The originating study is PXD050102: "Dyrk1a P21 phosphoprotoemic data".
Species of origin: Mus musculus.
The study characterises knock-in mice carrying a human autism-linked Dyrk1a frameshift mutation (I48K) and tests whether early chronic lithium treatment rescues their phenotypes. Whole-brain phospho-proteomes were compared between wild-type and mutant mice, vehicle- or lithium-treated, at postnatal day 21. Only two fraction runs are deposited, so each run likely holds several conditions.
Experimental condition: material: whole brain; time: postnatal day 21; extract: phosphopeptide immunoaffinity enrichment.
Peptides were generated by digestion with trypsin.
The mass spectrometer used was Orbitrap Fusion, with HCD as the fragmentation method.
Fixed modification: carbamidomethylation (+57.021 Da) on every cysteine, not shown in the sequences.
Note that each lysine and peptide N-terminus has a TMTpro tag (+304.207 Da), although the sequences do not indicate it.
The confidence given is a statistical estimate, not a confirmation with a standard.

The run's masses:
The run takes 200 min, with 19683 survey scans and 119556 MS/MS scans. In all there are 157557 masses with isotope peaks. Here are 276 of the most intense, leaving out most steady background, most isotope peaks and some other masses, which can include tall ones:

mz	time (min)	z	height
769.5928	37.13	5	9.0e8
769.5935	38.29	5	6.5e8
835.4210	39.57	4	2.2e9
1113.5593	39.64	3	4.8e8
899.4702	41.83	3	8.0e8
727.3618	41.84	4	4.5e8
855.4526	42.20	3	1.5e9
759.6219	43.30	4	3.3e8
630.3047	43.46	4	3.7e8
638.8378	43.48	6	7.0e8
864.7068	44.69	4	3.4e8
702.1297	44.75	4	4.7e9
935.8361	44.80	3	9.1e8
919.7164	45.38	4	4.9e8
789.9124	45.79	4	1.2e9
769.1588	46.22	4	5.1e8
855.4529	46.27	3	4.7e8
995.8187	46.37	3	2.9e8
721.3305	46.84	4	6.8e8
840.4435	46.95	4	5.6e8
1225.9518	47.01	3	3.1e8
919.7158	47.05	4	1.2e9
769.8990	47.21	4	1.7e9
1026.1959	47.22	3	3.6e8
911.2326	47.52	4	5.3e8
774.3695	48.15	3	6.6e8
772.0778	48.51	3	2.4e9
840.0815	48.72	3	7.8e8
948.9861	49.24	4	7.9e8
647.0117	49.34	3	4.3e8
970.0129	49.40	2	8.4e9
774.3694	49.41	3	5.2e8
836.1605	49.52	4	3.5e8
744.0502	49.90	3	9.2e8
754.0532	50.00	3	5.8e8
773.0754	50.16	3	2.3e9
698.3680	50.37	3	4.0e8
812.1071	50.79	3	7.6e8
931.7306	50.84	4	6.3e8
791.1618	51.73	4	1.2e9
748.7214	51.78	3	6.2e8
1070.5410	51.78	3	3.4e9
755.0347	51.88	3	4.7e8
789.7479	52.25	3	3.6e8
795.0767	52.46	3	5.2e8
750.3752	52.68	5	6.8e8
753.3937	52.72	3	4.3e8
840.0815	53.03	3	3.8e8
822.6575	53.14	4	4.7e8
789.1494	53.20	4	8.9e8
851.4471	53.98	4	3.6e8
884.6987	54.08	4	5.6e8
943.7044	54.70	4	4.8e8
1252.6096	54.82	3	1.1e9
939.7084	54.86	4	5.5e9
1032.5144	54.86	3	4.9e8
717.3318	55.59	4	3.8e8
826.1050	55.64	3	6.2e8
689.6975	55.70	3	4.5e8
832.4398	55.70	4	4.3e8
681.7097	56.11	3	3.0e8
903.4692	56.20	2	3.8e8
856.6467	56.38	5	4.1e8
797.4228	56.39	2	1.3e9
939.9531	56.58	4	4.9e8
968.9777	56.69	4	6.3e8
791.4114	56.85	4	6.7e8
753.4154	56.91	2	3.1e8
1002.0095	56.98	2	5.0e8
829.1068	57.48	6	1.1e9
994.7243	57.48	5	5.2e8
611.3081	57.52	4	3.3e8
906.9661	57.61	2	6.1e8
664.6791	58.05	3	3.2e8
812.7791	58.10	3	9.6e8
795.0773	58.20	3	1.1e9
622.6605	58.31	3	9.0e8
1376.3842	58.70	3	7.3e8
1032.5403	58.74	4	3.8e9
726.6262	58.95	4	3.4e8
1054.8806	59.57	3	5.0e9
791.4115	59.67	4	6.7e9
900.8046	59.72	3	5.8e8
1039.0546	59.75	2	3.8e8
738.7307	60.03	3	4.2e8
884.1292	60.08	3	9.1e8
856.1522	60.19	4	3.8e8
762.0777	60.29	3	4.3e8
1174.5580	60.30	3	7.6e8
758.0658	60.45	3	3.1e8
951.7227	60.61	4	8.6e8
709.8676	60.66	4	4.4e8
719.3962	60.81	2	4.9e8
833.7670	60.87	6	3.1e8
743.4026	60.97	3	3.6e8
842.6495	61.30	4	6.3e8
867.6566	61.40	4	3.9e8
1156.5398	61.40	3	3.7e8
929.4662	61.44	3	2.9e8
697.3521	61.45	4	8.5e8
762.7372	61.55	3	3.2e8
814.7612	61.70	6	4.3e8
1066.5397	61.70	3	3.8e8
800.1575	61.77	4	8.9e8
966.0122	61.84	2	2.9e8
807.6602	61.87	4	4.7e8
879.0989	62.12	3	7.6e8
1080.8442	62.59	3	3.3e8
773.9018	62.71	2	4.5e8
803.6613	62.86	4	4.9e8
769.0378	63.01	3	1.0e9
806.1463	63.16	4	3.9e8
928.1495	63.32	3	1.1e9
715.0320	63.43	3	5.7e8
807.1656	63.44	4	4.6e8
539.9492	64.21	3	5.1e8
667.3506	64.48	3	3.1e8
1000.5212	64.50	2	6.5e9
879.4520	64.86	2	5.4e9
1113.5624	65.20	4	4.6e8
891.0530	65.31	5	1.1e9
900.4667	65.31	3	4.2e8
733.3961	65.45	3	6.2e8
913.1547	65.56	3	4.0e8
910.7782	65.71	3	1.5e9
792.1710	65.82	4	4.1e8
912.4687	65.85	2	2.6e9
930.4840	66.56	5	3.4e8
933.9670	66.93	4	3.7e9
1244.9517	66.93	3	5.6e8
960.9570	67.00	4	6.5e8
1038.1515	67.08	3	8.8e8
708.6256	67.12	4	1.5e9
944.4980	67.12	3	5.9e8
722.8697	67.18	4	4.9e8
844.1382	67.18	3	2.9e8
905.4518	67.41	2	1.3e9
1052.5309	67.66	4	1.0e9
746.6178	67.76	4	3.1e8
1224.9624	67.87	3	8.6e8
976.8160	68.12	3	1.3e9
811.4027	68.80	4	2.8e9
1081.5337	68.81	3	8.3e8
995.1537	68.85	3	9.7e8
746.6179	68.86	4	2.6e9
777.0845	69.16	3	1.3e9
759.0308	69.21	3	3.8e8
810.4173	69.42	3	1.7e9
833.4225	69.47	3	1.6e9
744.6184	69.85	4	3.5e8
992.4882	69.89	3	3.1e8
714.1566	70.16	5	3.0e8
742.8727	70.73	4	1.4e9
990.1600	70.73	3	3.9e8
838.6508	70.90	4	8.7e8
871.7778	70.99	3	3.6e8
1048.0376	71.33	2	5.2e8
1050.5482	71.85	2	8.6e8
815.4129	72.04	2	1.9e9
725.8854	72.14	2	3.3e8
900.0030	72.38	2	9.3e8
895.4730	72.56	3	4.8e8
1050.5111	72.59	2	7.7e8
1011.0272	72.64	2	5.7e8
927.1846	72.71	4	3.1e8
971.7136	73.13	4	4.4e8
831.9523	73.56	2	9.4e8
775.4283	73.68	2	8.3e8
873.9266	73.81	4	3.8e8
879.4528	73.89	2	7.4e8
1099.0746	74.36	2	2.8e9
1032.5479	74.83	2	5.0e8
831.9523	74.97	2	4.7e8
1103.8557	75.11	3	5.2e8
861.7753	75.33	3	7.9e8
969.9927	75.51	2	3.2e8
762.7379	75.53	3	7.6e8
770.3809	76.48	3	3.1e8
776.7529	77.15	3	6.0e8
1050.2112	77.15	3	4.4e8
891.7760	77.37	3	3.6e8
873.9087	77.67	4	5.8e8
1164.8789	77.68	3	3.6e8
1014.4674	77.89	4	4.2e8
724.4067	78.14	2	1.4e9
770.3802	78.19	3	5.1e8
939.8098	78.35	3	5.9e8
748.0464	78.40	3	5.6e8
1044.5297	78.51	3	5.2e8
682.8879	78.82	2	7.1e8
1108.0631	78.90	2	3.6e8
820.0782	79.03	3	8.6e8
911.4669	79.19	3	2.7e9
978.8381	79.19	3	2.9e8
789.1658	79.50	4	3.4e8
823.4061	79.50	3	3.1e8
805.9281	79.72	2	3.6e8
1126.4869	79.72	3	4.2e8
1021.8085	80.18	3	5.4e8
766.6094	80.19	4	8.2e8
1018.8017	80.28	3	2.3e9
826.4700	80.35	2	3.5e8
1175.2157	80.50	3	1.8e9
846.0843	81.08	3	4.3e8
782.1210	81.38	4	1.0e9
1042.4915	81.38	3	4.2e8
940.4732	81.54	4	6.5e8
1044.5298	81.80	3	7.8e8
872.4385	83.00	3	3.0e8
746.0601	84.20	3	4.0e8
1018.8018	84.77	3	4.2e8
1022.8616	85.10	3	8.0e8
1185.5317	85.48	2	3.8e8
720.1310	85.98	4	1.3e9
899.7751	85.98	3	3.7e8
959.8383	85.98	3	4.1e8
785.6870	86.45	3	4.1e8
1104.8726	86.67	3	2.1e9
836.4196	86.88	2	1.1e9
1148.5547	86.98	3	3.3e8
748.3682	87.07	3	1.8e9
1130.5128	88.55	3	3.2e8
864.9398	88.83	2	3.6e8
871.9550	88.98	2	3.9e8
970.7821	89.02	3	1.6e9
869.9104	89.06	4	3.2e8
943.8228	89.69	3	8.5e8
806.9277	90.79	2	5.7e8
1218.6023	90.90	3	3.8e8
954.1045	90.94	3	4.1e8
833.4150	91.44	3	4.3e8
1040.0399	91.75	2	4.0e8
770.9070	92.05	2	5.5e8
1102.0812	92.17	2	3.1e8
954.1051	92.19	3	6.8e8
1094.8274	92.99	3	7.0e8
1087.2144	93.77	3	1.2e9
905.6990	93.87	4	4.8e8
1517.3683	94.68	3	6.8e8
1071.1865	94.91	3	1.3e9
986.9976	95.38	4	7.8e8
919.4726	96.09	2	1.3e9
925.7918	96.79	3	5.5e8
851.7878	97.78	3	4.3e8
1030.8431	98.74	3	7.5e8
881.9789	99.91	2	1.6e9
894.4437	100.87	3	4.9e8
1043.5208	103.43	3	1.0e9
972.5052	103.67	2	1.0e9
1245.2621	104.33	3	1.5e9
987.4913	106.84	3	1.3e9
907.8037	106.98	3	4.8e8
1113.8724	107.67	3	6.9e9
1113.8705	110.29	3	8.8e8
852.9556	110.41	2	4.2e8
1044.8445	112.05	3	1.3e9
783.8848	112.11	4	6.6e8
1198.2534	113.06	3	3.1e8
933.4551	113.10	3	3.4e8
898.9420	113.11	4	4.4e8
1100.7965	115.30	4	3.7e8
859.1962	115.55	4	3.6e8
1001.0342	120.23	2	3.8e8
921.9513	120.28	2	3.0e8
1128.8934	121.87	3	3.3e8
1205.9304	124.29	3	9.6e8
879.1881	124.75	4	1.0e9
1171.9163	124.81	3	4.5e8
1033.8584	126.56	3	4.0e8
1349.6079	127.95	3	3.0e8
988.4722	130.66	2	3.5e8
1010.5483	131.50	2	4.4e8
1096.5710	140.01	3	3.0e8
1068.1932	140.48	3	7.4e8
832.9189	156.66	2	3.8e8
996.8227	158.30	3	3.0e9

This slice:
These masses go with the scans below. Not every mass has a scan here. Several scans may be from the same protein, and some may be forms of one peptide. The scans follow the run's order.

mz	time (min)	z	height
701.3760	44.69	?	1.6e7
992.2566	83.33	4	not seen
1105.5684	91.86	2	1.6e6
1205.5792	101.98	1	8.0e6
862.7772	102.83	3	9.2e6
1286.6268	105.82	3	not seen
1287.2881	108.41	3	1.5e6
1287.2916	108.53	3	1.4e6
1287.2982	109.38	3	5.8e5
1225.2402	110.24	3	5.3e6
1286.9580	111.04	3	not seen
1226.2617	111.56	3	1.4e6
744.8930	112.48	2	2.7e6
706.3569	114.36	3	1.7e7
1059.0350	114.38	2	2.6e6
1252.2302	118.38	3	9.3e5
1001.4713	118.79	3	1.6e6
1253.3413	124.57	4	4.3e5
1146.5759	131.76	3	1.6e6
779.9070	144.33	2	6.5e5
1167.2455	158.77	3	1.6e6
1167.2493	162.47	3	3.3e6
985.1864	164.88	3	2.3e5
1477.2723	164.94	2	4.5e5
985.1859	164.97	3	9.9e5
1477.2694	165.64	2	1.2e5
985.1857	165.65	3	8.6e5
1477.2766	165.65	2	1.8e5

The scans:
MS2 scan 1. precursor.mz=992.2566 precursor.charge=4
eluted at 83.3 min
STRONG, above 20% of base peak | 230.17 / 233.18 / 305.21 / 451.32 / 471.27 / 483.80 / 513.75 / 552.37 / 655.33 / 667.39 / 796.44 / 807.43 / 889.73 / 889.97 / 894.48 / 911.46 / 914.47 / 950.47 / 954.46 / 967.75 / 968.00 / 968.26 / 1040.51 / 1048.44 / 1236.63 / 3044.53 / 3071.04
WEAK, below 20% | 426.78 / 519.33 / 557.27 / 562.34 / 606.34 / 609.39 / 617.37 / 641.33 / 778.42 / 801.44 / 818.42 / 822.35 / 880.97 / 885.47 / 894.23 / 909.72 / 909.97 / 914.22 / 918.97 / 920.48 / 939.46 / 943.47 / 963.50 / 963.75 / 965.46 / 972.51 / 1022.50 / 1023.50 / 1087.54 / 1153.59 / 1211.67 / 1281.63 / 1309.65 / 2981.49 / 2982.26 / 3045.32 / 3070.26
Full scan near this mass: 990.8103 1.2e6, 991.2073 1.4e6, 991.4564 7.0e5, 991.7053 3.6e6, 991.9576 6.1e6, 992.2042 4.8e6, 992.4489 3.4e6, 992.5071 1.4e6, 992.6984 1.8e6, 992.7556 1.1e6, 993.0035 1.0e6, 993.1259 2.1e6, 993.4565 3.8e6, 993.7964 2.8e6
Ranked matches: unknown

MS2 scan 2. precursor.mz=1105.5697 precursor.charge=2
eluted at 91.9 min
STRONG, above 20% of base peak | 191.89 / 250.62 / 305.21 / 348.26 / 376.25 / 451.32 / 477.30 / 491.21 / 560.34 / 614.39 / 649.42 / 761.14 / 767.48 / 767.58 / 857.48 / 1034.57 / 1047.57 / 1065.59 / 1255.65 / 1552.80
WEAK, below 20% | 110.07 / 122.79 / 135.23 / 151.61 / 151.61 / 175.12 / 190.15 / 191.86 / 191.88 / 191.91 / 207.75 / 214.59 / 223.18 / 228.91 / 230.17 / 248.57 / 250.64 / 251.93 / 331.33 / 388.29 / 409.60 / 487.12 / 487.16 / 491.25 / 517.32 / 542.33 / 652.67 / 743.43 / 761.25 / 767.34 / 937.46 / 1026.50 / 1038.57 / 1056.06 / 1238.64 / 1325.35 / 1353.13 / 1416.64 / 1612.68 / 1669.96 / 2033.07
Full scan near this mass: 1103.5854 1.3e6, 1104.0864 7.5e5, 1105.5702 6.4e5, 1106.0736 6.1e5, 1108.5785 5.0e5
Ranked matches:
- ATT(ph)PSLPSVDNEYK: probable
Fragment matches:
y1 451.32
y2 614.39
y3 743.43
y4 857.48
y8 1255.65
y11 1552.80
b1 376.25
b2 477.30
b9 1238.64
b3-H3PO4 560.34
b6-H2O 937.46
a1 348.26
intact tag 305.21

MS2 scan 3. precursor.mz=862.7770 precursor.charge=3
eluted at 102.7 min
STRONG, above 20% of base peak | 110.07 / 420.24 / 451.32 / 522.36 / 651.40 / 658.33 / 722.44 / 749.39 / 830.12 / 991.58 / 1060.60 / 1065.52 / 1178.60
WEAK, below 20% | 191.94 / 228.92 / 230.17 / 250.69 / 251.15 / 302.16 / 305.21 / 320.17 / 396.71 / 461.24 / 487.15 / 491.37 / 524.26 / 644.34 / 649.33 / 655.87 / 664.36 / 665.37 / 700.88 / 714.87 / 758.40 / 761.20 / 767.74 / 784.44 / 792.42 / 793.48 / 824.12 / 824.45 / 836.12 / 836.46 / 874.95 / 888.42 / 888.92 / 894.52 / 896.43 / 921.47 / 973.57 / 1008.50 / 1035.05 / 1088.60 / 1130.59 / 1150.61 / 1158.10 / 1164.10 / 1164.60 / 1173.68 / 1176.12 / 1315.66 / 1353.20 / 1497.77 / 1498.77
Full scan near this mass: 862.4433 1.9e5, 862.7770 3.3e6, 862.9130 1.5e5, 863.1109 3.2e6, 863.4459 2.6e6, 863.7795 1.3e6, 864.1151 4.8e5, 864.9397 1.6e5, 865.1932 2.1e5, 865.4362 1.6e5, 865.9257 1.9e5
Ranked matches:
- DPFQESGLHLS(ph)PTAAEAK: confident
Fragment matches:
y1 451.32
y2 522.36
y3 651.40
y4 722.44
y5 793.48
y6 894.52
y7 991.58
b1 420.24
b3 664.36
b4 792.42
b5 921.47
b6 1008.50
b7 1065.52
b8 1178.60
b9 1315.66
b9²⁺ 658.33
b10²⁺ 714.87
y7-H2O 973.57
y8-H3PO4 1060.60
y9-H3PO4 1173.68
y10-H3PO4²⁺ 655.87
y13-H3PO4²⁺ 784.44
y17-H3PO4²⁺ 1035.05
b9-H2O²⁺ 649.33
b11-H3PO4 1497.77
b11-H3PO4²⁺ 749.39
b13-H2O²⁺ 888.42
a8 1150.61
parent-H3PO4³⁺ 830.12
internal-LH 251.15
H immonium 110.07
intact tag 305.21
b13-H2O²⁺ isotope 888.92
b11-H3PO4 isotope 1498.77

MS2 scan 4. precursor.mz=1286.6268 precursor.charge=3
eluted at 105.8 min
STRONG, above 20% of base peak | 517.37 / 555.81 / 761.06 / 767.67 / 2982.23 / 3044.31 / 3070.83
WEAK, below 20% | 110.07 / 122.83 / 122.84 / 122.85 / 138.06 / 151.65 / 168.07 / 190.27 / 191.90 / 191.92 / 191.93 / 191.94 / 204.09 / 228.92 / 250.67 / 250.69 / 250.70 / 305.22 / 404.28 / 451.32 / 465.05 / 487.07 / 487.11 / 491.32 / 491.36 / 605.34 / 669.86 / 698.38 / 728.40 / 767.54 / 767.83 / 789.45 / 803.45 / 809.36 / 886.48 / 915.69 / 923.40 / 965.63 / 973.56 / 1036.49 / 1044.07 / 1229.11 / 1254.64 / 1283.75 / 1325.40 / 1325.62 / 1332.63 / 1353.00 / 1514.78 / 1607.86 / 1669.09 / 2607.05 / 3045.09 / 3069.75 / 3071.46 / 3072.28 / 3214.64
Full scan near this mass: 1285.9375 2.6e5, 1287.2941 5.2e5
Ranked matches:
- VIPTEEHVEGPLPS(ph)PVTNGTSPAQLNGGSVCSSR: possible
- VIPTEEHVEGPLPSPVTNGTS(ph)PAQLNGGSVCSSR: unlikely
The site of the modification is ambiguous.
Fragment matches (first sequence):
y8 809.36
y9 923.40
y10 1036.49
y13 1332.63
b1 404.28
b2 517.37
b6 973.56
b7²⁺ 555.81
b8²⁺ 605.34
b9²⁺ 669.86
b10²⁺ 698.38
b12²⁺ 803.45
b14-H3PO4²⁺ 886.48
b21-H2O²⁺ 1254.64
H immonium 110.07
intact tag 305.22

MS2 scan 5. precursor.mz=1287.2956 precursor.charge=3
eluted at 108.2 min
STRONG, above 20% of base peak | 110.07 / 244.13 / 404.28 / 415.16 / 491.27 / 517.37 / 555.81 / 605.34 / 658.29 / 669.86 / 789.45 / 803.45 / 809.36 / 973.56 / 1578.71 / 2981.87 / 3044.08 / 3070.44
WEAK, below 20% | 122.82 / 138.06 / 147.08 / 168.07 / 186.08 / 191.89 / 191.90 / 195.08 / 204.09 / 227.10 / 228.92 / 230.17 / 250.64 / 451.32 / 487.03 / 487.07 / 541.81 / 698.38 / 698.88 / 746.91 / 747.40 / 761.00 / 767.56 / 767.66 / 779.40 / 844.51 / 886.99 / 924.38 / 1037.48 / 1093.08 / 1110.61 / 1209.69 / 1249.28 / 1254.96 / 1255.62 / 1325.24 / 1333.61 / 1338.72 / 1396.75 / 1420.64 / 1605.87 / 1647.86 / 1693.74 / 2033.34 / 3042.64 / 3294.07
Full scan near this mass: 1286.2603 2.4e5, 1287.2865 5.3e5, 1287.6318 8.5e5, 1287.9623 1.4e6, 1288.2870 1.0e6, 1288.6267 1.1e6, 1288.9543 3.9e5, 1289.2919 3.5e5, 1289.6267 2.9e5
Ranked matches:
- VIPTEEHVEGPLPS(ph)PVTNGTSPAQLNGGSVCSSR isolated at M+2: possible
- VIPTEEHVEGPLPSPVTNGTS(ph)PAQLNGGSVCSSR isolated at M+2: unlikely
- VIPTEEHVEGPLPSPVTNGT(ph)SPAQLNGGSVCSSR isolated at M+2: unlikely
- VIPTEEHVEGPLPSPVT(ph)NGTSPAQLNGGSVCSSR isolated at M+2: unlikely
The site of the modification is ambiguous.
Fragment matches (first sequence):
y8 809.36
b1 404.28
b2 517.37
b5 844.51
b6 973.56
b7 1110.61
b7²⁺ 555.81
b8 1209.69
b8²⁺ 605.34
b9 1338.72
b9²⁺ 669.86
b10²⁺ 698.38
b11²⁺ 746.91
b12 1605.87
b12²⁺ 803.45
internal-GSV 244.13
H immonium 110.07
b10²⁺ isotope 698.88

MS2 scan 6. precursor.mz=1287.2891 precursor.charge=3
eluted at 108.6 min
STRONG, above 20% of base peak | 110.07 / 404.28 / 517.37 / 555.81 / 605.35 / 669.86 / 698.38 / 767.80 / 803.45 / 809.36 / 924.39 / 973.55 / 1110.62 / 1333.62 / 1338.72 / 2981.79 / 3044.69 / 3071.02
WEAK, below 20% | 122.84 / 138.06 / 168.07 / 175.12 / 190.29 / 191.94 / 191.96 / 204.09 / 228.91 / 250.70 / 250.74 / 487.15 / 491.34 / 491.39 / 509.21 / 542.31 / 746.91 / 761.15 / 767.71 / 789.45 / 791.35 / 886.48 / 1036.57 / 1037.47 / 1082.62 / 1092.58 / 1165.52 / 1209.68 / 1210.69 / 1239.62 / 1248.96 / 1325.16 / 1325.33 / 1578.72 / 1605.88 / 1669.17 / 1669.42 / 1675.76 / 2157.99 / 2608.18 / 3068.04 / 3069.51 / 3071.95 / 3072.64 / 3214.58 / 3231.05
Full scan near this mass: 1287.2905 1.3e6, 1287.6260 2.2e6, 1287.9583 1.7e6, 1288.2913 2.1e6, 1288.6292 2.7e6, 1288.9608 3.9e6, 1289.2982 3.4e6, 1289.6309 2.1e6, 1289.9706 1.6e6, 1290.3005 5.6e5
Ranked matches:
- VIPTEEHVEGPLPS(ph)PVTNGTSPAQLN(deam)GGSVCSSR isolated at M+1: probable
Fragment matches:
y1 175.12
y4 509.21
y8 809.36
y9 924.39
y10 1037.47
y11 1165.52
y13 1333.62
y16 1578.72
b1 404.28
b2 517.37
b6 973.55
b7 1110.62
b7²⁺ 555.81
b8 1209.68
b8²⁺ 605.35
b9 1338.72
b9²⁺ 669.86
b10²⁺ 698.38
b11²⁺ 746.91
b12 1605.88
b12²⁺ 803.45
y8-H2O 791.35
b14-H3PO4²⁺ 886.48
a7 1082.62
H immonium 110.07
b8 isotope 1210.69

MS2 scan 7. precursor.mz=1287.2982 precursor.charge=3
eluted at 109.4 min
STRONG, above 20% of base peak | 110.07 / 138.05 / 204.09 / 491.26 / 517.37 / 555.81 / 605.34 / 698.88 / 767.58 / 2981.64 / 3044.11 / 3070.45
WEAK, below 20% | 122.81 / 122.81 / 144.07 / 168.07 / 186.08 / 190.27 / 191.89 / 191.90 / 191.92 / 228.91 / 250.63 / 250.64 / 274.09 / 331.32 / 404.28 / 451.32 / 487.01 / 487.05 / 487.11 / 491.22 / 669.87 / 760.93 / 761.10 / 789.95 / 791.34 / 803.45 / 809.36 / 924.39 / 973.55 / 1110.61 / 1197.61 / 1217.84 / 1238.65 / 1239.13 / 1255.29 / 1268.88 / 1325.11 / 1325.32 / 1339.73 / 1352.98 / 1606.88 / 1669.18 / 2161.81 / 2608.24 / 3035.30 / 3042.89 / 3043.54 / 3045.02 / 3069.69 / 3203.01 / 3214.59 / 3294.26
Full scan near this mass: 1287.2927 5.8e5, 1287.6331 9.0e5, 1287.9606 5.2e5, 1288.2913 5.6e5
Ranked matches:
- VIPTEEHVEGPLPS(ph)PVTNGTSPAQLN(deam)GGSVCSSR isolated at M+1: likely
Fragment matches:
y8 809.36
y9 924.39
b1 404.28
b2 517.37
b6 973.55
b7 1110.61
b7²⁺ 555.81
b8²⁺ 605.34
b9²⁺ 669.87
b12²⁺ 803.45
y8-H2O 791.34
H immonium 110.07

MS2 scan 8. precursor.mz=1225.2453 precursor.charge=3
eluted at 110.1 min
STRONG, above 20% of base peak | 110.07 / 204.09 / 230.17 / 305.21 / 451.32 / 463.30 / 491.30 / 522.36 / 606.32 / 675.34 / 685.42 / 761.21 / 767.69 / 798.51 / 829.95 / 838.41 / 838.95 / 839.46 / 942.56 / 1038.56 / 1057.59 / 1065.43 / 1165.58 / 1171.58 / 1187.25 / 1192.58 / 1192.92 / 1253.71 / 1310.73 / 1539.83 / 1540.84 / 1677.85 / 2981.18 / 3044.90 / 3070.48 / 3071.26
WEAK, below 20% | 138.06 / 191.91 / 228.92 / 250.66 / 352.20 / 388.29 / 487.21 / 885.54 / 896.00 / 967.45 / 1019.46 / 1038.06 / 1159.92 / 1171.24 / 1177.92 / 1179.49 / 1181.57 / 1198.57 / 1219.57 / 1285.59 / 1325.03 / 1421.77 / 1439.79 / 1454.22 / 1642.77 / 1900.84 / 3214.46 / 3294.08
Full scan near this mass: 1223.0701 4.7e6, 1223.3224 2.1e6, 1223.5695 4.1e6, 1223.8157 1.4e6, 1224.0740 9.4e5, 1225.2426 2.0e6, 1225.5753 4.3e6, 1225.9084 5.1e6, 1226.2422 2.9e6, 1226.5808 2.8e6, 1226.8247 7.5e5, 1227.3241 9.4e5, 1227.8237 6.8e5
Ranked matches:
- WDS(ph)YENM(ox)SADGEVLHTQGPVDGSLYAK: confident
Fragment matches:
y1 451.32
y2 522.36
y3 685.42
y4 798.51
y5 885.54
y6 942.56
y7 1057.59
y9 1253.71
y10 1310.73
y12 1539.83
y13²⁺ 838.95
y17²⁺ 1038.06
b1 491.30
b2 606.32
b5 1065.43
y11-NH3 1421.77
y13-H2O²⁺ 829.95
b3-H3PO4 675.34
b4-H3PO4 838.41
b5-H3PO4 967.45
a1 463.30
parent-H3PO4³⁺ 1192.58
parent-NH3³⁺ 1219.57
internal-LHT 352.20
H immonium 110.07
intact tag 305.21
y13²⁺ isotope 839.46
y17²⁺ isotope 1038.56
parent-H3PO4³⁺ isotope 1192.92
y12 isotope 1540.84

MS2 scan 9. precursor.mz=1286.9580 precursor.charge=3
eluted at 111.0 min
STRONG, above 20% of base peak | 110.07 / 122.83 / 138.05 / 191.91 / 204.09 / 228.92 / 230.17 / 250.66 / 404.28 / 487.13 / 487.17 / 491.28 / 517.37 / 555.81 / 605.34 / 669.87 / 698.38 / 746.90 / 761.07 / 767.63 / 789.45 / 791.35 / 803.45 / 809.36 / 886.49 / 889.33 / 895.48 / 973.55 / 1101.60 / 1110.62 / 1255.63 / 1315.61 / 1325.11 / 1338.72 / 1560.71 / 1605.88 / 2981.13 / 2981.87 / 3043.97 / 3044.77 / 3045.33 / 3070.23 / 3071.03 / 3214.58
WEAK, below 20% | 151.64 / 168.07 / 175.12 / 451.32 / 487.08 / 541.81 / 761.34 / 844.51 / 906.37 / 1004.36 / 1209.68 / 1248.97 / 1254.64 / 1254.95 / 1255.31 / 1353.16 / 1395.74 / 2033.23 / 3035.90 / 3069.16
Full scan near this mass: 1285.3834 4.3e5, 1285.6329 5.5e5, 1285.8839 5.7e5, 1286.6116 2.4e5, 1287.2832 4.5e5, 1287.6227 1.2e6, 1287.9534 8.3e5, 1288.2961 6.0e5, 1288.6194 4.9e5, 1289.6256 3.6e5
Ranked matches:
- VIPTEEHVEGPLPSPVTNGTSPAQLN(deam)GGS(ph)VCSSR: probable
Fragment matches:
y1 175.12
y8 889.33
y9 1004.36
b1 404.28
b2 517.37
b5 844.51
b6 973.55
b7 1110.62
b7²⁺ 555.81
b8 1209.68
b8²⁺ 605.34
b9 1338.72
b9²⁺ 669.87
b10 1395.74
b10²⁺ 698.38
b11²⁺ 746.90
b12 1605.88
b12²⁺ 803.45
b14²⁺ 895.48
y8-H3PO4 791.35
y9-H3PO4 906.37
y13-H3PO4 1315.61
y16-H3PO4 1560.71
b14-H2O²⁺ 886.49
H immonium 110.07

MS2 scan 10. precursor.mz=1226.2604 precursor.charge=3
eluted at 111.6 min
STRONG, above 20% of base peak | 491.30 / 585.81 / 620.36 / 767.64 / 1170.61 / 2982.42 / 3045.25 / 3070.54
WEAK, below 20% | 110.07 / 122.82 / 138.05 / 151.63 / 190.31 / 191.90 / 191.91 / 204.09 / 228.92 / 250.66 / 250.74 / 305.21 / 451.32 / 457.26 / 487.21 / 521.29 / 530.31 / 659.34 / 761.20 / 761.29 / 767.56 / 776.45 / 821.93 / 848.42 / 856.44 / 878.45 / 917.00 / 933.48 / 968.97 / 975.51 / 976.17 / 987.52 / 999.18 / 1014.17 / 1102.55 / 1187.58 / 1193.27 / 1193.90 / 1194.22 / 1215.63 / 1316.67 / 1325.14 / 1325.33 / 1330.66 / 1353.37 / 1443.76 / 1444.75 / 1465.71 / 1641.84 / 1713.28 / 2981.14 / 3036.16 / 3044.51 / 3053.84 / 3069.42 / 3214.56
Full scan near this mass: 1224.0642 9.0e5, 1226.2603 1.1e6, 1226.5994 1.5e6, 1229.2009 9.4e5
Ranked matches:
- VT(ph)N(deam)GVHQEPNTGSSPGSPTLDIDQSIEQLNR isolated at M+1: likely
- VT(ph)NGVHQEPN(deam)TGSSPGSPTLDIDQSIEQLNR isolated at M+1: unlikely
Fragment matches (first sequence):
y4 530.31
y5 659.34
y8 987.52
y9 1102.55
y10 1215.63
y11 1330.66
y14 1641.84
y15-NH3²⁺ 856.44
b14-H3PO4²⁺ 848.42
b17-H3PO4²⁺ 968.97
parent-H3PO4³⁺ 1193.27
H immonium 110.07
intact tag 305.21

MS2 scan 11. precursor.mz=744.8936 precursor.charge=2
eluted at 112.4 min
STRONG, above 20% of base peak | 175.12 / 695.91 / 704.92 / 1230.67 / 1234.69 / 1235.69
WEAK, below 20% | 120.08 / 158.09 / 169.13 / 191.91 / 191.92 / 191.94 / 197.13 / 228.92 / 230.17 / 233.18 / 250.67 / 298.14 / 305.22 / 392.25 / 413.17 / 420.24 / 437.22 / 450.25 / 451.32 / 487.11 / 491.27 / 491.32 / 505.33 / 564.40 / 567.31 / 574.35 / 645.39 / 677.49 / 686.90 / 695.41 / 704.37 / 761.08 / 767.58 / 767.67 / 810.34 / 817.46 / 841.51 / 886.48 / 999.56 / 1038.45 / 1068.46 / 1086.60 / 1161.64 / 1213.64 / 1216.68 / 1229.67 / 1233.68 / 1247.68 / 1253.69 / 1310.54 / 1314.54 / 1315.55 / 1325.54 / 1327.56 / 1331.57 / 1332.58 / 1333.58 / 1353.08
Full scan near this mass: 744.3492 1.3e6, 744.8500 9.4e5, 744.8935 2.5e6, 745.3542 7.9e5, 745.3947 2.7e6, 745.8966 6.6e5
Ranked matches:
- SIS(ph)APVIFDR: confident
Fragment matches:
y1 175.12
y3 437.22
y7 817.46
b1 392.25
b2 505.33
y1-NH3 158.09
y8-H3PO4 886.48
y9-H3PO4 999.56
b3-H3PO4 574.35
b4-H3PO4 645.39
b6-H3PO4 841.51
parent-H3PO4²⁺ 695.91
F immonium 120.08
intact tag 305.22

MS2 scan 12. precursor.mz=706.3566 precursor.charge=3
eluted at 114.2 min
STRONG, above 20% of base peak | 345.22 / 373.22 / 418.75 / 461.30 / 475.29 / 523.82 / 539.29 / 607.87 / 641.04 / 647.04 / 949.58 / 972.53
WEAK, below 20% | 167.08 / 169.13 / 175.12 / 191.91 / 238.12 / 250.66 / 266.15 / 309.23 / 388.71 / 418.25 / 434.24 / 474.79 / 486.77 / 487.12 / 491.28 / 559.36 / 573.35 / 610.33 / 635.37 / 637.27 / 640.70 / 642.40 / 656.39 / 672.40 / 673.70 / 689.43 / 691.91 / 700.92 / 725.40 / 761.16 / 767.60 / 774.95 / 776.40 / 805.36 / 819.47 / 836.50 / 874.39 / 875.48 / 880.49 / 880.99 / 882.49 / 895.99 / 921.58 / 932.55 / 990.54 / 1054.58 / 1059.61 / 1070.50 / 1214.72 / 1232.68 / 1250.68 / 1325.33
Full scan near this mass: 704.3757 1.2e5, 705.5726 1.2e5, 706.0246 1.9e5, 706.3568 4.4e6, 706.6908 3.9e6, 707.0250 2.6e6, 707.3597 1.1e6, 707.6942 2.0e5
Ranked matches:
- RIDFIPVS(ph)PAPS(ph)PTR: confident
Fragment matches:
y1 175.12
y3 373.22
y5 637.27
y7 805.36
b3 689.43
b3²⁺ 345.22
b4 836.50
b4²⁺ 418.75
b5 949.58
b5²⁺ 475.29
b6²⁺ 523.82
b7²⁺ 573.35
y5-H3PO4 539.29
y6-H3PO4 610.33
y8-H3PO4 874.39
y10-H3PO4 1070.50
b3-NH3 672.40
b4-NH3 819.47
b5-NH3 932.55
b8-H3PO4 1214.72
b8-H3PO4²⁺ 607.87
b9-H3PO4²⁺ 656.39
b10-H3PO4²⁺ 691.91
a5 921.58
parent-H3PO4³⁺ 673.70
internal-PAP 266.15

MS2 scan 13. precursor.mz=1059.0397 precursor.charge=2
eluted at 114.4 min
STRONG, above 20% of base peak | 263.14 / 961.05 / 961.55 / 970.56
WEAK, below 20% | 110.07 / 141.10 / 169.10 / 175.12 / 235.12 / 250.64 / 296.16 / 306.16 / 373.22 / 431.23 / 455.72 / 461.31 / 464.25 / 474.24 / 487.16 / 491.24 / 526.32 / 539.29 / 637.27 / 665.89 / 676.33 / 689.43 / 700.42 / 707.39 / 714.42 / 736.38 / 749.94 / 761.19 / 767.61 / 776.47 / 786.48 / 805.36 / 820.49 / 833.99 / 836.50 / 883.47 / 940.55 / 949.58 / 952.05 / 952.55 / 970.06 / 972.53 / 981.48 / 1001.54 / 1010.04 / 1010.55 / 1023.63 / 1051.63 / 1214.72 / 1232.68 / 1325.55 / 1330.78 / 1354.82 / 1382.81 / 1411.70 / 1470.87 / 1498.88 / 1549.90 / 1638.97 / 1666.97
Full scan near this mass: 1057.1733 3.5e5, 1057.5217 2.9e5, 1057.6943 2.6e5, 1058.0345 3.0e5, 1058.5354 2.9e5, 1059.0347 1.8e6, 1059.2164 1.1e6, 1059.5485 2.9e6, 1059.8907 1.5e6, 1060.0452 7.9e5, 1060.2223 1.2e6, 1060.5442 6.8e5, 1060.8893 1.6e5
The same neutral mass as scan 12, at another charge and at about the same time. Recurring here: scan 12's b3, b4, b5, y1, y3, y5 and y7.
Ranked matches:
- RIDFIPVS(ph)PAPS(ph)PTR: probable
Fragment matches:
y1 175.12
y3 373.22
y5 637.27
y7 805.36
b1 461.31
b3 689.43
b4 836.50
b5 949.58
y5-H3PO4 539.29
y7-H3PO4 707.39
b8-H3PO4 1214.72
b10-H3PO4 1382.81
parent-H3PO4²⁺ 1010.04
parent-H3PO4²⁺ isotope 1010.55

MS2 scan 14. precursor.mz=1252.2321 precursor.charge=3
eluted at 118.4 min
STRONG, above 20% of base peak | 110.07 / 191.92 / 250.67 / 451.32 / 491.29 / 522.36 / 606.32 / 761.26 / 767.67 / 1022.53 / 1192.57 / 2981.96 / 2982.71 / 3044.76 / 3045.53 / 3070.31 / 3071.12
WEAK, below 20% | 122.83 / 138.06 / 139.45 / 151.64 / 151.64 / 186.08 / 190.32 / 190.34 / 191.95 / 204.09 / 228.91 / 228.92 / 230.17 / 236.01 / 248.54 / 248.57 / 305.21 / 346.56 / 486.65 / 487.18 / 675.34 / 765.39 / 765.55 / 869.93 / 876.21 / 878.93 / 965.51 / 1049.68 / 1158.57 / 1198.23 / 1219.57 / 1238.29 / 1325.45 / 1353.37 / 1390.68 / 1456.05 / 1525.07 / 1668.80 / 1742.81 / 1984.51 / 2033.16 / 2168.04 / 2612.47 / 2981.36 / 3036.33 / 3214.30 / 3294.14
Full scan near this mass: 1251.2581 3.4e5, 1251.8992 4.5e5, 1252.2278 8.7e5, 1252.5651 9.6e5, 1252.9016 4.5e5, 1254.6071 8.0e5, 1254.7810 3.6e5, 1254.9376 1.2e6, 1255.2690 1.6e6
Ranked matches:
- WDS(ph)YENM(ox)SADGEVLHTQGPVDGSLY(ph)AK isolated at M+1: possible
- WDSY(ph)ENM(ox)SADGEVLHTQGPVDGSLY(ph)AK isolated at M+1: unlikely
- WDSYENM(ox)S(ph)ADGEVLHTQGPVDGSLY(ph)AK isolated at M+1: unlikely
The site of the modification is ambiguous.
Fragment matches (first sequence):
y1 451.32
y2 522.36
y3 765.39
y5 965.51
y6 1022.53
y13²⁺ 878.93
y24 2981.36
b1 491.29
b2 606.32
y13-H2O²⁺ 869.93
b3-H3PO4 675.34
b25-H2O 3214.30
H immonium 110.07
intact tag 305.21

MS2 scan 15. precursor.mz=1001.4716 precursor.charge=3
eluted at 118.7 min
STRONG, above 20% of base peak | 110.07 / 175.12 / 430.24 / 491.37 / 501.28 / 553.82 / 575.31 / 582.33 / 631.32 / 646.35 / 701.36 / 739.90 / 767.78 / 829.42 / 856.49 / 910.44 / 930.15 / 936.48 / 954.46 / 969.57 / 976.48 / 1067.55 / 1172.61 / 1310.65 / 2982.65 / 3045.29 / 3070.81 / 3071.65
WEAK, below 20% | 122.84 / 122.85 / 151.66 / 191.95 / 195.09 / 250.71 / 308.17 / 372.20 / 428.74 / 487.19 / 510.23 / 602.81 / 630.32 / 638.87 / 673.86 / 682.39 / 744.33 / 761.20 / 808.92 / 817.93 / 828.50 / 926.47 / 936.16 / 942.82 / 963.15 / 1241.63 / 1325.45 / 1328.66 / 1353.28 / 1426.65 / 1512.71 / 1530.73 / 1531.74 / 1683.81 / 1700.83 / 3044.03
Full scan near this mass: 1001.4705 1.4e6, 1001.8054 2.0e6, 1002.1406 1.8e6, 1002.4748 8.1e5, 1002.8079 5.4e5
Ranked matches:
- S(ph)NSAPLIHGLSDSS(ph)PVFQAEAPSAR: likely
- SNS(ph)APLIHGLSDSS(ph)PVFQAEAPSAR: unlikely
The site of the modification is ambiguous.
Fragment matches (first sequence):
y1 175.12
y4 430.24
y5 501.28
y6 630.32
y7 701.36
y8 829.42
y9 976.48
y11 1172.61
b4 744.33
b6 954.46
b7 1067.55
b8²⁺ 602.81
b9²⁺ 631.32
y12-H3PO4 1241.63
y13-H3PO4 1328.66
y15-H3PO4 1530.73
y17-H3PO4 1700.83
b3-H3PO4 575.31
b4-H3PO4 646.35
b6-H3PO4 856.49
b7-H3PO4 969.57
b8-H3PO4²⁺ 553.82
b9-H3PO4²⁺ 582.33
b10-H3PO4²⁺ 638.87
b11-H3PO4²⁺ 682.39
b12-H3PO4²⁺ 739.90
a6 926.47
internal-HG 195.09
internal-IHG 308.17
H immonium 110.07
y15-H3PO4 isotope 1531.74

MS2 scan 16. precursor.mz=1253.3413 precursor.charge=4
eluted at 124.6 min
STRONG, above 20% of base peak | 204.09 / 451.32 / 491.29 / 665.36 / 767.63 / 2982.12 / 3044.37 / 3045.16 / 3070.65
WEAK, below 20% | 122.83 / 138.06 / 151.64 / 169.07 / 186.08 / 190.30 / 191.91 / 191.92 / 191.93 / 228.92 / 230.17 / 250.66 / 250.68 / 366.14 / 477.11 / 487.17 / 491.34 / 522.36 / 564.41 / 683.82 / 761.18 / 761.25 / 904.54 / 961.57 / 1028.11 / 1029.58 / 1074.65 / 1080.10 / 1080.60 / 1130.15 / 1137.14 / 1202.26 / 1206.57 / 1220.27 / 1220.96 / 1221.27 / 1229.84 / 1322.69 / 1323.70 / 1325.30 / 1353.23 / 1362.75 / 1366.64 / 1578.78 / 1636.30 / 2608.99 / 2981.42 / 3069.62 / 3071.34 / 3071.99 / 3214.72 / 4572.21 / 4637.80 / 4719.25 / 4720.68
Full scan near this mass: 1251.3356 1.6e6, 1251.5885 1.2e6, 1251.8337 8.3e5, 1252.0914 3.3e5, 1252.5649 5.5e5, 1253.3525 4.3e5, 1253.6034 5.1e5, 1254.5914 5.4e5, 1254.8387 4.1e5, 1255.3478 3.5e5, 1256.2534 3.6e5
Ranked matches:
- M(ox)NVPETMNEVLDM(ox)S(ph)DDEGEDAITGDTDKYLGPQDLK: probable
Fragment matches:
y1 451.32
y2 564.41
y5 904.54
y6 961.57
y7 1074.65
y13²⁺ 1029.58
y14²⁺ 1080.10
y19²⁺ 1322.69
b3 665.36
b9 1366.64
b11 1578.78
y14²⁺ isotope 1080.60

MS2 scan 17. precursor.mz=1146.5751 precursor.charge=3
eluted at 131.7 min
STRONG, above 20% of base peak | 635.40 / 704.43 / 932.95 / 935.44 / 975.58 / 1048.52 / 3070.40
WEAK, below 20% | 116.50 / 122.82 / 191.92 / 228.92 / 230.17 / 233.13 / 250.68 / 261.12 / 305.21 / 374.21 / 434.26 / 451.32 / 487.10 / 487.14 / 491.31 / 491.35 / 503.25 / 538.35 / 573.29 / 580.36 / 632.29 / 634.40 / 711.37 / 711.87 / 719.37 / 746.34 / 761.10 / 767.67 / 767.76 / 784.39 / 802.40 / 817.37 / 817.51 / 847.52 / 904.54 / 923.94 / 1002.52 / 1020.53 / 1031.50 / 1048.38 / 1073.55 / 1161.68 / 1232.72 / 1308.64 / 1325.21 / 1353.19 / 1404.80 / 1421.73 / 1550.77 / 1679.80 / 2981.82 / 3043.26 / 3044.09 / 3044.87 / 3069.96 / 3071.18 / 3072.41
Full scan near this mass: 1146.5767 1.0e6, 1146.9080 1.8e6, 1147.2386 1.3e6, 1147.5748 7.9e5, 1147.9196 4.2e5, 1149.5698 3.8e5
Ranked matches:
- EGNNTDLPYLEENAATAASVASLS(ph)PSK: confident
Fragment matches:
y1 451.32
y2 538.35
y3 635.40
y4 802.40
y6 1002.52
y7 1073.55
b1 434.26
b4 719.37
b6 935.44
b7 1048.52
b9 1308.64
b10 1421.73
b11 1550.77
b12 1679.80
y4-H3PO4 704.43
y4-H2O 784.39
y5-H3PO4 817.51
y6-H3PO4 904.54
y7-H3PO4 975.58
y9-H3PO4 1161.68
y10-H3PO4 1232.72
y12-H3PO4 1404.80
b7-NH3 1031.50
a7 1020.53
internal-PY-CO 233.13
internal-PY 261.12
internal-LPY 374.21
internal-PYLE 503.25
internal-PYLEE 632.29
internal-PYLEEN 746.34
intact tag 305.21

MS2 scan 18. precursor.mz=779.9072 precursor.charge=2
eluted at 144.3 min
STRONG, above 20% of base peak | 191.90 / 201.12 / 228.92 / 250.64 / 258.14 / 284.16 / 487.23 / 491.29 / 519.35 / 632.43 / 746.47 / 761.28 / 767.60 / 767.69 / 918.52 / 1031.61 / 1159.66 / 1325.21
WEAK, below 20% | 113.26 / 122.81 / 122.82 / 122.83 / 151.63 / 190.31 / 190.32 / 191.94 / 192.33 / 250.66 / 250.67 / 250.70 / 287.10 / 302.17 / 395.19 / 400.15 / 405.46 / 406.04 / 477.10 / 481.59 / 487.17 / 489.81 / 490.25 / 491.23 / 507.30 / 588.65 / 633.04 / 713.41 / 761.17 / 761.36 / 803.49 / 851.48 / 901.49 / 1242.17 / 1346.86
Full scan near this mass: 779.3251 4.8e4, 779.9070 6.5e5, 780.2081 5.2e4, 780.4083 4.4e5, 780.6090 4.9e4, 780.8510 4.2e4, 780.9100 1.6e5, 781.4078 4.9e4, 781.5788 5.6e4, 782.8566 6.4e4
Ranked matches:
- TLLNGDLQTS(ph)I: probable
- TLLNGDLQT(ph)SI: unlikely
The site of the modification is ambiguous.
Fragment matches (first sequence):
y3 400.15
b2 519.35
b3 632.43
b4 746.47
b5 803.49
b6 918.52
b7 1031.61
b8 1159.66
y2-H3PO4 201.12
y3-H3PO4 302.17
b6-NH3 901.49
internal-NGD 287.10

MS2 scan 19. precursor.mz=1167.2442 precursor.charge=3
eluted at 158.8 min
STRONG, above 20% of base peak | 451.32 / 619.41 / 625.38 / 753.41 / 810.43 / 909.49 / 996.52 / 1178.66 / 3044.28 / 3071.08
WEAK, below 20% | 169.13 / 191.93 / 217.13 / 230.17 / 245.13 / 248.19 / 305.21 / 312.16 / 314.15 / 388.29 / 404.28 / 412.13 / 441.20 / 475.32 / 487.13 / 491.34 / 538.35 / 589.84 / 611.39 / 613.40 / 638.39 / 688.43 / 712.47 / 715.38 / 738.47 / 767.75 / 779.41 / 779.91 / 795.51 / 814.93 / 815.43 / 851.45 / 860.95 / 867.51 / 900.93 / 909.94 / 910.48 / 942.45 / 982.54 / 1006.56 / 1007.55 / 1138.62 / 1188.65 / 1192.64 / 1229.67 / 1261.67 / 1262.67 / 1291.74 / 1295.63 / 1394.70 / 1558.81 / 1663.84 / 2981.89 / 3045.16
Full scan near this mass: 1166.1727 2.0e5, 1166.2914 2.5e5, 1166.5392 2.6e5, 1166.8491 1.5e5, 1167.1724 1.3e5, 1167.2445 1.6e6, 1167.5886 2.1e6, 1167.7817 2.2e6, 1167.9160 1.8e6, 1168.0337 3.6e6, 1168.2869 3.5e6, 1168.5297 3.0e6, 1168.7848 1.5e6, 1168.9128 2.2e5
Ranked matches:
- VSTTTDSPVS(ph)PAQAAS(ph)PFIPVDELSSK: confident
Fragment matches:
y1 451.32
y2 538.35
y3 625.38
y4 738.47
y5 867.51
y6 982.54
y8 1178.66
y8²⁺ 589.84
y9 1291.74
b1 404.28
b6 909.49
b7 996.52
b9 1192.64
b10-H3PO4 1261.67
internal-PVD 312.16
internal-S(ph)PF 412.13
internal-PVDE 441.20
intact tag 305.21
b10-H3PO4 isotope 1262.67

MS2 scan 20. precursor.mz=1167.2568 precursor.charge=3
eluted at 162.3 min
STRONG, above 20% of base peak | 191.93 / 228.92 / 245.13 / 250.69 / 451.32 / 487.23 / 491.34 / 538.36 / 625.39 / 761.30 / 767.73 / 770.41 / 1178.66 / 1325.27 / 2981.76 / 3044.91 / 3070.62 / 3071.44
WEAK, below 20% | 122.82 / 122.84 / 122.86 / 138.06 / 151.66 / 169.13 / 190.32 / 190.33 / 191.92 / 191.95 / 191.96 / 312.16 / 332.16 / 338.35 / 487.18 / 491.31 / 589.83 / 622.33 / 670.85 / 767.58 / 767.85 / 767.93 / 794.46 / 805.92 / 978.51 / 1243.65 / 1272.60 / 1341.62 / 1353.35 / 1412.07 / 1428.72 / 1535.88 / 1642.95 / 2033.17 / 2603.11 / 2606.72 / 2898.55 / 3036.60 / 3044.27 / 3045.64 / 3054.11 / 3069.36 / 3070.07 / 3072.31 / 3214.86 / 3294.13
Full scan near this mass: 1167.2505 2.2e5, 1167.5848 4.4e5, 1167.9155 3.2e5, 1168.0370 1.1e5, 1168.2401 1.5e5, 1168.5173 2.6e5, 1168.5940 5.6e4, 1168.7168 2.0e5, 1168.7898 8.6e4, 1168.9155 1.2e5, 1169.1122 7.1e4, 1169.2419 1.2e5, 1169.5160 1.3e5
The same precursor as scan 19, but 3 min later. A modification may sit on another residue here, which would move the fragments between the two sites. Shared peaks include scan 19's y1, y2, y3, y8 and y8²⁺.
Ranked matches:
- VSTTTDS(ph)PVS(ph)PAQAASPFIPVDELSSK: likely
- VSTTTDS(ph)PVSPAQAAS(ph)PFIPVDELSSK: unlikely
The site of the modification is ambiguous.
Fragment matches (first sequence):
y1 451.32
y2 538.36
y3 625.39
y8 1178.66
y8²⁺ 589.83
y11 1535.88
b2 491.31
b5 794.46
b9 1272.60
b7-H3PO4 978.51
b10-H3PO4 1341.62
internal-PVD 312.16
internal-SPF 332.16

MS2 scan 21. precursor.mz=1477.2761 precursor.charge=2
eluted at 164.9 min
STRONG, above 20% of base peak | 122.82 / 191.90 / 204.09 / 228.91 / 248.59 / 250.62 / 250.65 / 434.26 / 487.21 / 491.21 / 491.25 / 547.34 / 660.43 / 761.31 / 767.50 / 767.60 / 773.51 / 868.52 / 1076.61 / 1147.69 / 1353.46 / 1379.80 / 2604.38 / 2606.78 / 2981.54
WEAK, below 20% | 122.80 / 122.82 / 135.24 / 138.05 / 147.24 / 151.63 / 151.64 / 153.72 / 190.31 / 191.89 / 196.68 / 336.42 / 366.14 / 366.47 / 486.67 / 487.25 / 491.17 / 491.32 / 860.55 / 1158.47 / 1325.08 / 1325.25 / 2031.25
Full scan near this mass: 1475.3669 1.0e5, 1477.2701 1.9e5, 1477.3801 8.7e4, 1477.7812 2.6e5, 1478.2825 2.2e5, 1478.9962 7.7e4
Ranked matches:
- ELILSSEPS(ph)PAVTPVT(ph)PTTLIAPR: possible
- ELILSSEPSPAVT(ph)PVT(ph)PTTLIAPR: unlikely
The site of the modification is ambiguous.
Fragment matches (first sequence):
y8 868.52
b1 434.26
b2 547.34
b3 660.43
b4 773.51
b5 860.55
b7 1076.61
y11-H3PO4 1147.69

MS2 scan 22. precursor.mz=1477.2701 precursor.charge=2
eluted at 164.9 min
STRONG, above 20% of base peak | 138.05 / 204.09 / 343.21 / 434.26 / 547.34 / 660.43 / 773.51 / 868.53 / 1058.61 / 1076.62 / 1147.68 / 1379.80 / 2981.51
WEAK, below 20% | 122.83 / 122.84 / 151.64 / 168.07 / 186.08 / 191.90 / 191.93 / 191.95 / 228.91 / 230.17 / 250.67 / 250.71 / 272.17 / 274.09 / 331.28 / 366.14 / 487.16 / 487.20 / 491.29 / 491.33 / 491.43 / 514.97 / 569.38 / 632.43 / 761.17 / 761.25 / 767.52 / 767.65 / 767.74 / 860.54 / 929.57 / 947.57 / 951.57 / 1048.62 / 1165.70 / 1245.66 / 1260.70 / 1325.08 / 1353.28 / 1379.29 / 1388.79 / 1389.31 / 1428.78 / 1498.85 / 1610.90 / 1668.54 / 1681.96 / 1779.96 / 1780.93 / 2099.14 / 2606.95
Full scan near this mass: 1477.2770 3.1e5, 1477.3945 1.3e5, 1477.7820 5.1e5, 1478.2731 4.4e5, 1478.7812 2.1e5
Ranked matches:
- ELILSSEPSPAVT(ph)PVT(ph)PTTLIAPR: confident
Fragment matches:
y2 272.17
y3 343.21
y5 569.38
y8 868.53
y11 1245.66
b1 434.26
b2 547.34
b3 660.43
b4 773.51
b5 860.54
b6 947.57
b7 1076.62
b9 1260.70
y9-H3PO4 951.57
y11-H3PO4 1147.68
y17-H3PO4 1779.96
b6-H2O 929.57
b7-H2O 1058.61
b13-H3PO4 1610.90
a3 632.43
a7 1048.62

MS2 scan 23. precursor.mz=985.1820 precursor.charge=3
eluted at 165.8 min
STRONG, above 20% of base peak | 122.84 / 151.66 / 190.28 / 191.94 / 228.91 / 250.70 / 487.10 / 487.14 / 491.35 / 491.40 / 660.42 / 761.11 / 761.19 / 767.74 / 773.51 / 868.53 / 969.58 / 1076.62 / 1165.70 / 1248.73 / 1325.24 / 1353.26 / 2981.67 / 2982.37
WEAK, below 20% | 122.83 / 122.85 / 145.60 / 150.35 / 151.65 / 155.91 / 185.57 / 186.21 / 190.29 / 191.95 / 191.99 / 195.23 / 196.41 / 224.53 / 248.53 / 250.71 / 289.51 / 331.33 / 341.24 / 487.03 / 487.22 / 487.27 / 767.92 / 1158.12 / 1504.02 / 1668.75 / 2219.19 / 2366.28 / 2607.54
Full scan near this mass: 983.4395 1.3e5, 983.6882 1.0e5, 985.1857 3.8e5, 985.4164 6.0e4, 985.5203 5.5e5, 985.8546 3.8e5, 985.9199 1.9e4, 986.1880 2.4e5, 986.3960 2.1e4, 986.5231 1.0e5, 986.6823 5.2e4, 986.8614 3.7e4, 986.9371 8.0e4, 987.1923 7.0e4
The same neutral mass as scan 22, at another charge. A modification may sit on another residue here, which would move the fragments between the two sites. The peaks in common include that scan's b3, b4, b7 and y8.
Ranked matches:
- ELILSSEPS(ph)PAVT(ph)PVTPTTLIAPR: probable
Fragment matches:
y8 868.53
y9 969.58
y11 1165.70
b3 660.42
b4 773.51
b7 1076.62
y12-H3PO4 1248.73

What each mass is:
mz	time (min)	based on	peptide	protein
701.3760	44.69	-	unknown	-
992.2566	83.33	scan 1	unknown	-
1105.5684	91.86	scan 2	ATT(ph)PSLPSVDNEYK	Nhs
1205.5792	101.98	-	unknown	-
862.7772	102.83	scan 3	DPFQESGLHLS(ph)PTAAEAK	Nherf2
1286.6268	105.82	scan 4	VIPTEEHVEGPLPS(ph)PVTNGTSPAQLNGGSVCSSR (site uncertain)	Nherf2
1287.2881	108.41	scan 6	VIPTEEHVEGPLPS(ph)PVTNGTSPAQLN(deam)GGSVCSSR isolated at M+1	Nherf2
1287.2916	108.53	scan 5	VIPTEEHVEGPLPS(ph)PVTNGTSPAQLNGGSVCSSR isolated at M+2 (site uncertain)	Nherf2
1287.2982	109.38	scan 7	VIPTEEHVEGPLPS(ph)PVTNGTSPAQLN(deam)GGSVCSSR isolated at M+1 (uncertain)	Nherf2, if the peptide is right
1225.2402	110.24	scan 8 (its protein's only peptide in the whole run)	WDS(ph)YENM(ox)SADGEVLHTQGPVDGSLYAK	Tns3 (rests on one peptide)
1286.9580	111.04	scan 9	VIPTEEHVEGPLPSPVTNGTSPAQLN(deam)GGS(ph)VCSSR	Nherf2
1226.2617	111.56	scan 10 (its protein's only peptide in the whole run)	VT(ph)N(deam)GVHQEPNTGSSPGSPTLDIDQSIEQLNR isolated at M+1 (uncertain)	Tns3, if the peptide is right (rests on one peptide)
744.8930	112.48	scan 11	SIS(ph)APVIFDR	Snx2
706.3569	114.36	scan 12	RIDFIPVS(ph)PAPS(ph)PTR	Pabir1
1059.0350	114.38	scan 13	RIDFIPVS(ph)PAPS(ph)PTR	Pabir1
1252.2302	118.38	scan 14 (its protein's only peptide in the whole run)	WDS(ph)YENM(ox)SADGEVLHTQGPVDGSLY(ph)AK isolated at M+1 (uncertain)	Tns3, if the peptide is right (rests on one peptide)
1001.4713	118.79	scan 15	S(ph)NSAPLIHGLSDSS(ph)PVFQAEAPSAR (site uncertain)	Pabir1
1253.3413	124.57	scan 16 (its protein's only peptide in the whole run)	M(ox)NVPETMNEVLDM(ox)S(ph)DDEGEDAITGDTDKYLGPQDLK	Ank3 (or a close relative) (rests on one peptide)
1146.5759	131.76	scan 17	EGNNTDLPYLEENAATAASVASLS(ph)PSK	Nhs
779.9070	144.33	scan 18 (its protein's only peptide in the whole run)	TLLNGDLQTS(ph)I (site uncertain)	Sstr2 (rests on one peptide)
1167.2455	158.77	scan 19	VSTTTDSPVS(ph)PAQAAS(ph)PFIPVDELSSK	Pabir1
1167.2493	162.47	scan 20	VSTTTDS(ph)PVS(ph)PAQAASPFIPVDELSSK (site uncertain)	Pabir1
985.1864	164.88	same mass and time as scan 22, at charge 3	ELILSSEPSPAVT(ph)PVT(ph)PTTLIAPR	Snx2
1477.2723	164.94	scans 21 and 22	ELILSSEPSPAVT(ph)PVT(ph)PTTLIAPR	Snx2
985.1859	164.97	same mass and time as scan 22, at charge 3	ELILSSEPSPAVT(ph)PVT(ph)PTTLIAPR	Snx2
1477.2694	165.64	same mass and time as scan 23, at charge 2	ELILSSEPS(ph)PAVT(ph)PVTPTTLIAPR	Snx2
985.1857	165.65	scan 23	ELILSSEPS(ph)PAVT(ph)PVTPTTLIAPR	Snx2
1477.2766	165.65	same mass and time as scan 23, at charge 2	ELILSSEPS(ph)PAVT(ph)PVTPTTLIAPR	Snx2

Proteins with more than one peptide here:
- Scans 2 and 17: 2 peptides of Nhs protein (Nhs, B7ZWM3). These scans cover residues 992-1005 and 1151-1177 of its 1647 residues.
- Scans 3, 4, 5, 6 and 9: 2 peptides of Na(+)/H(+) exchange regulatory cofactor NHE-RF (Nherf2, A0A0R4IZX2). These scans cover residues 241-274 and 293-310 of its 337 residues. Scan 7 may belong here too.
- Scans 11, 21, 22 and 23: 2 peptides of Sorting nexin-2 (Snx2, Q9CWK8). These scans cover residues 89-112 and 117-126 of its 519 residues.
- Scans 12, 13, 15, 19 and 20: 3 peptides of P2R1A-PPP2R2A-interacting phosphatase regulator 1 (Pabir1, Q9DB52). These scans cover residues 32-56, 133-147 and 258-284 of its 284 residues.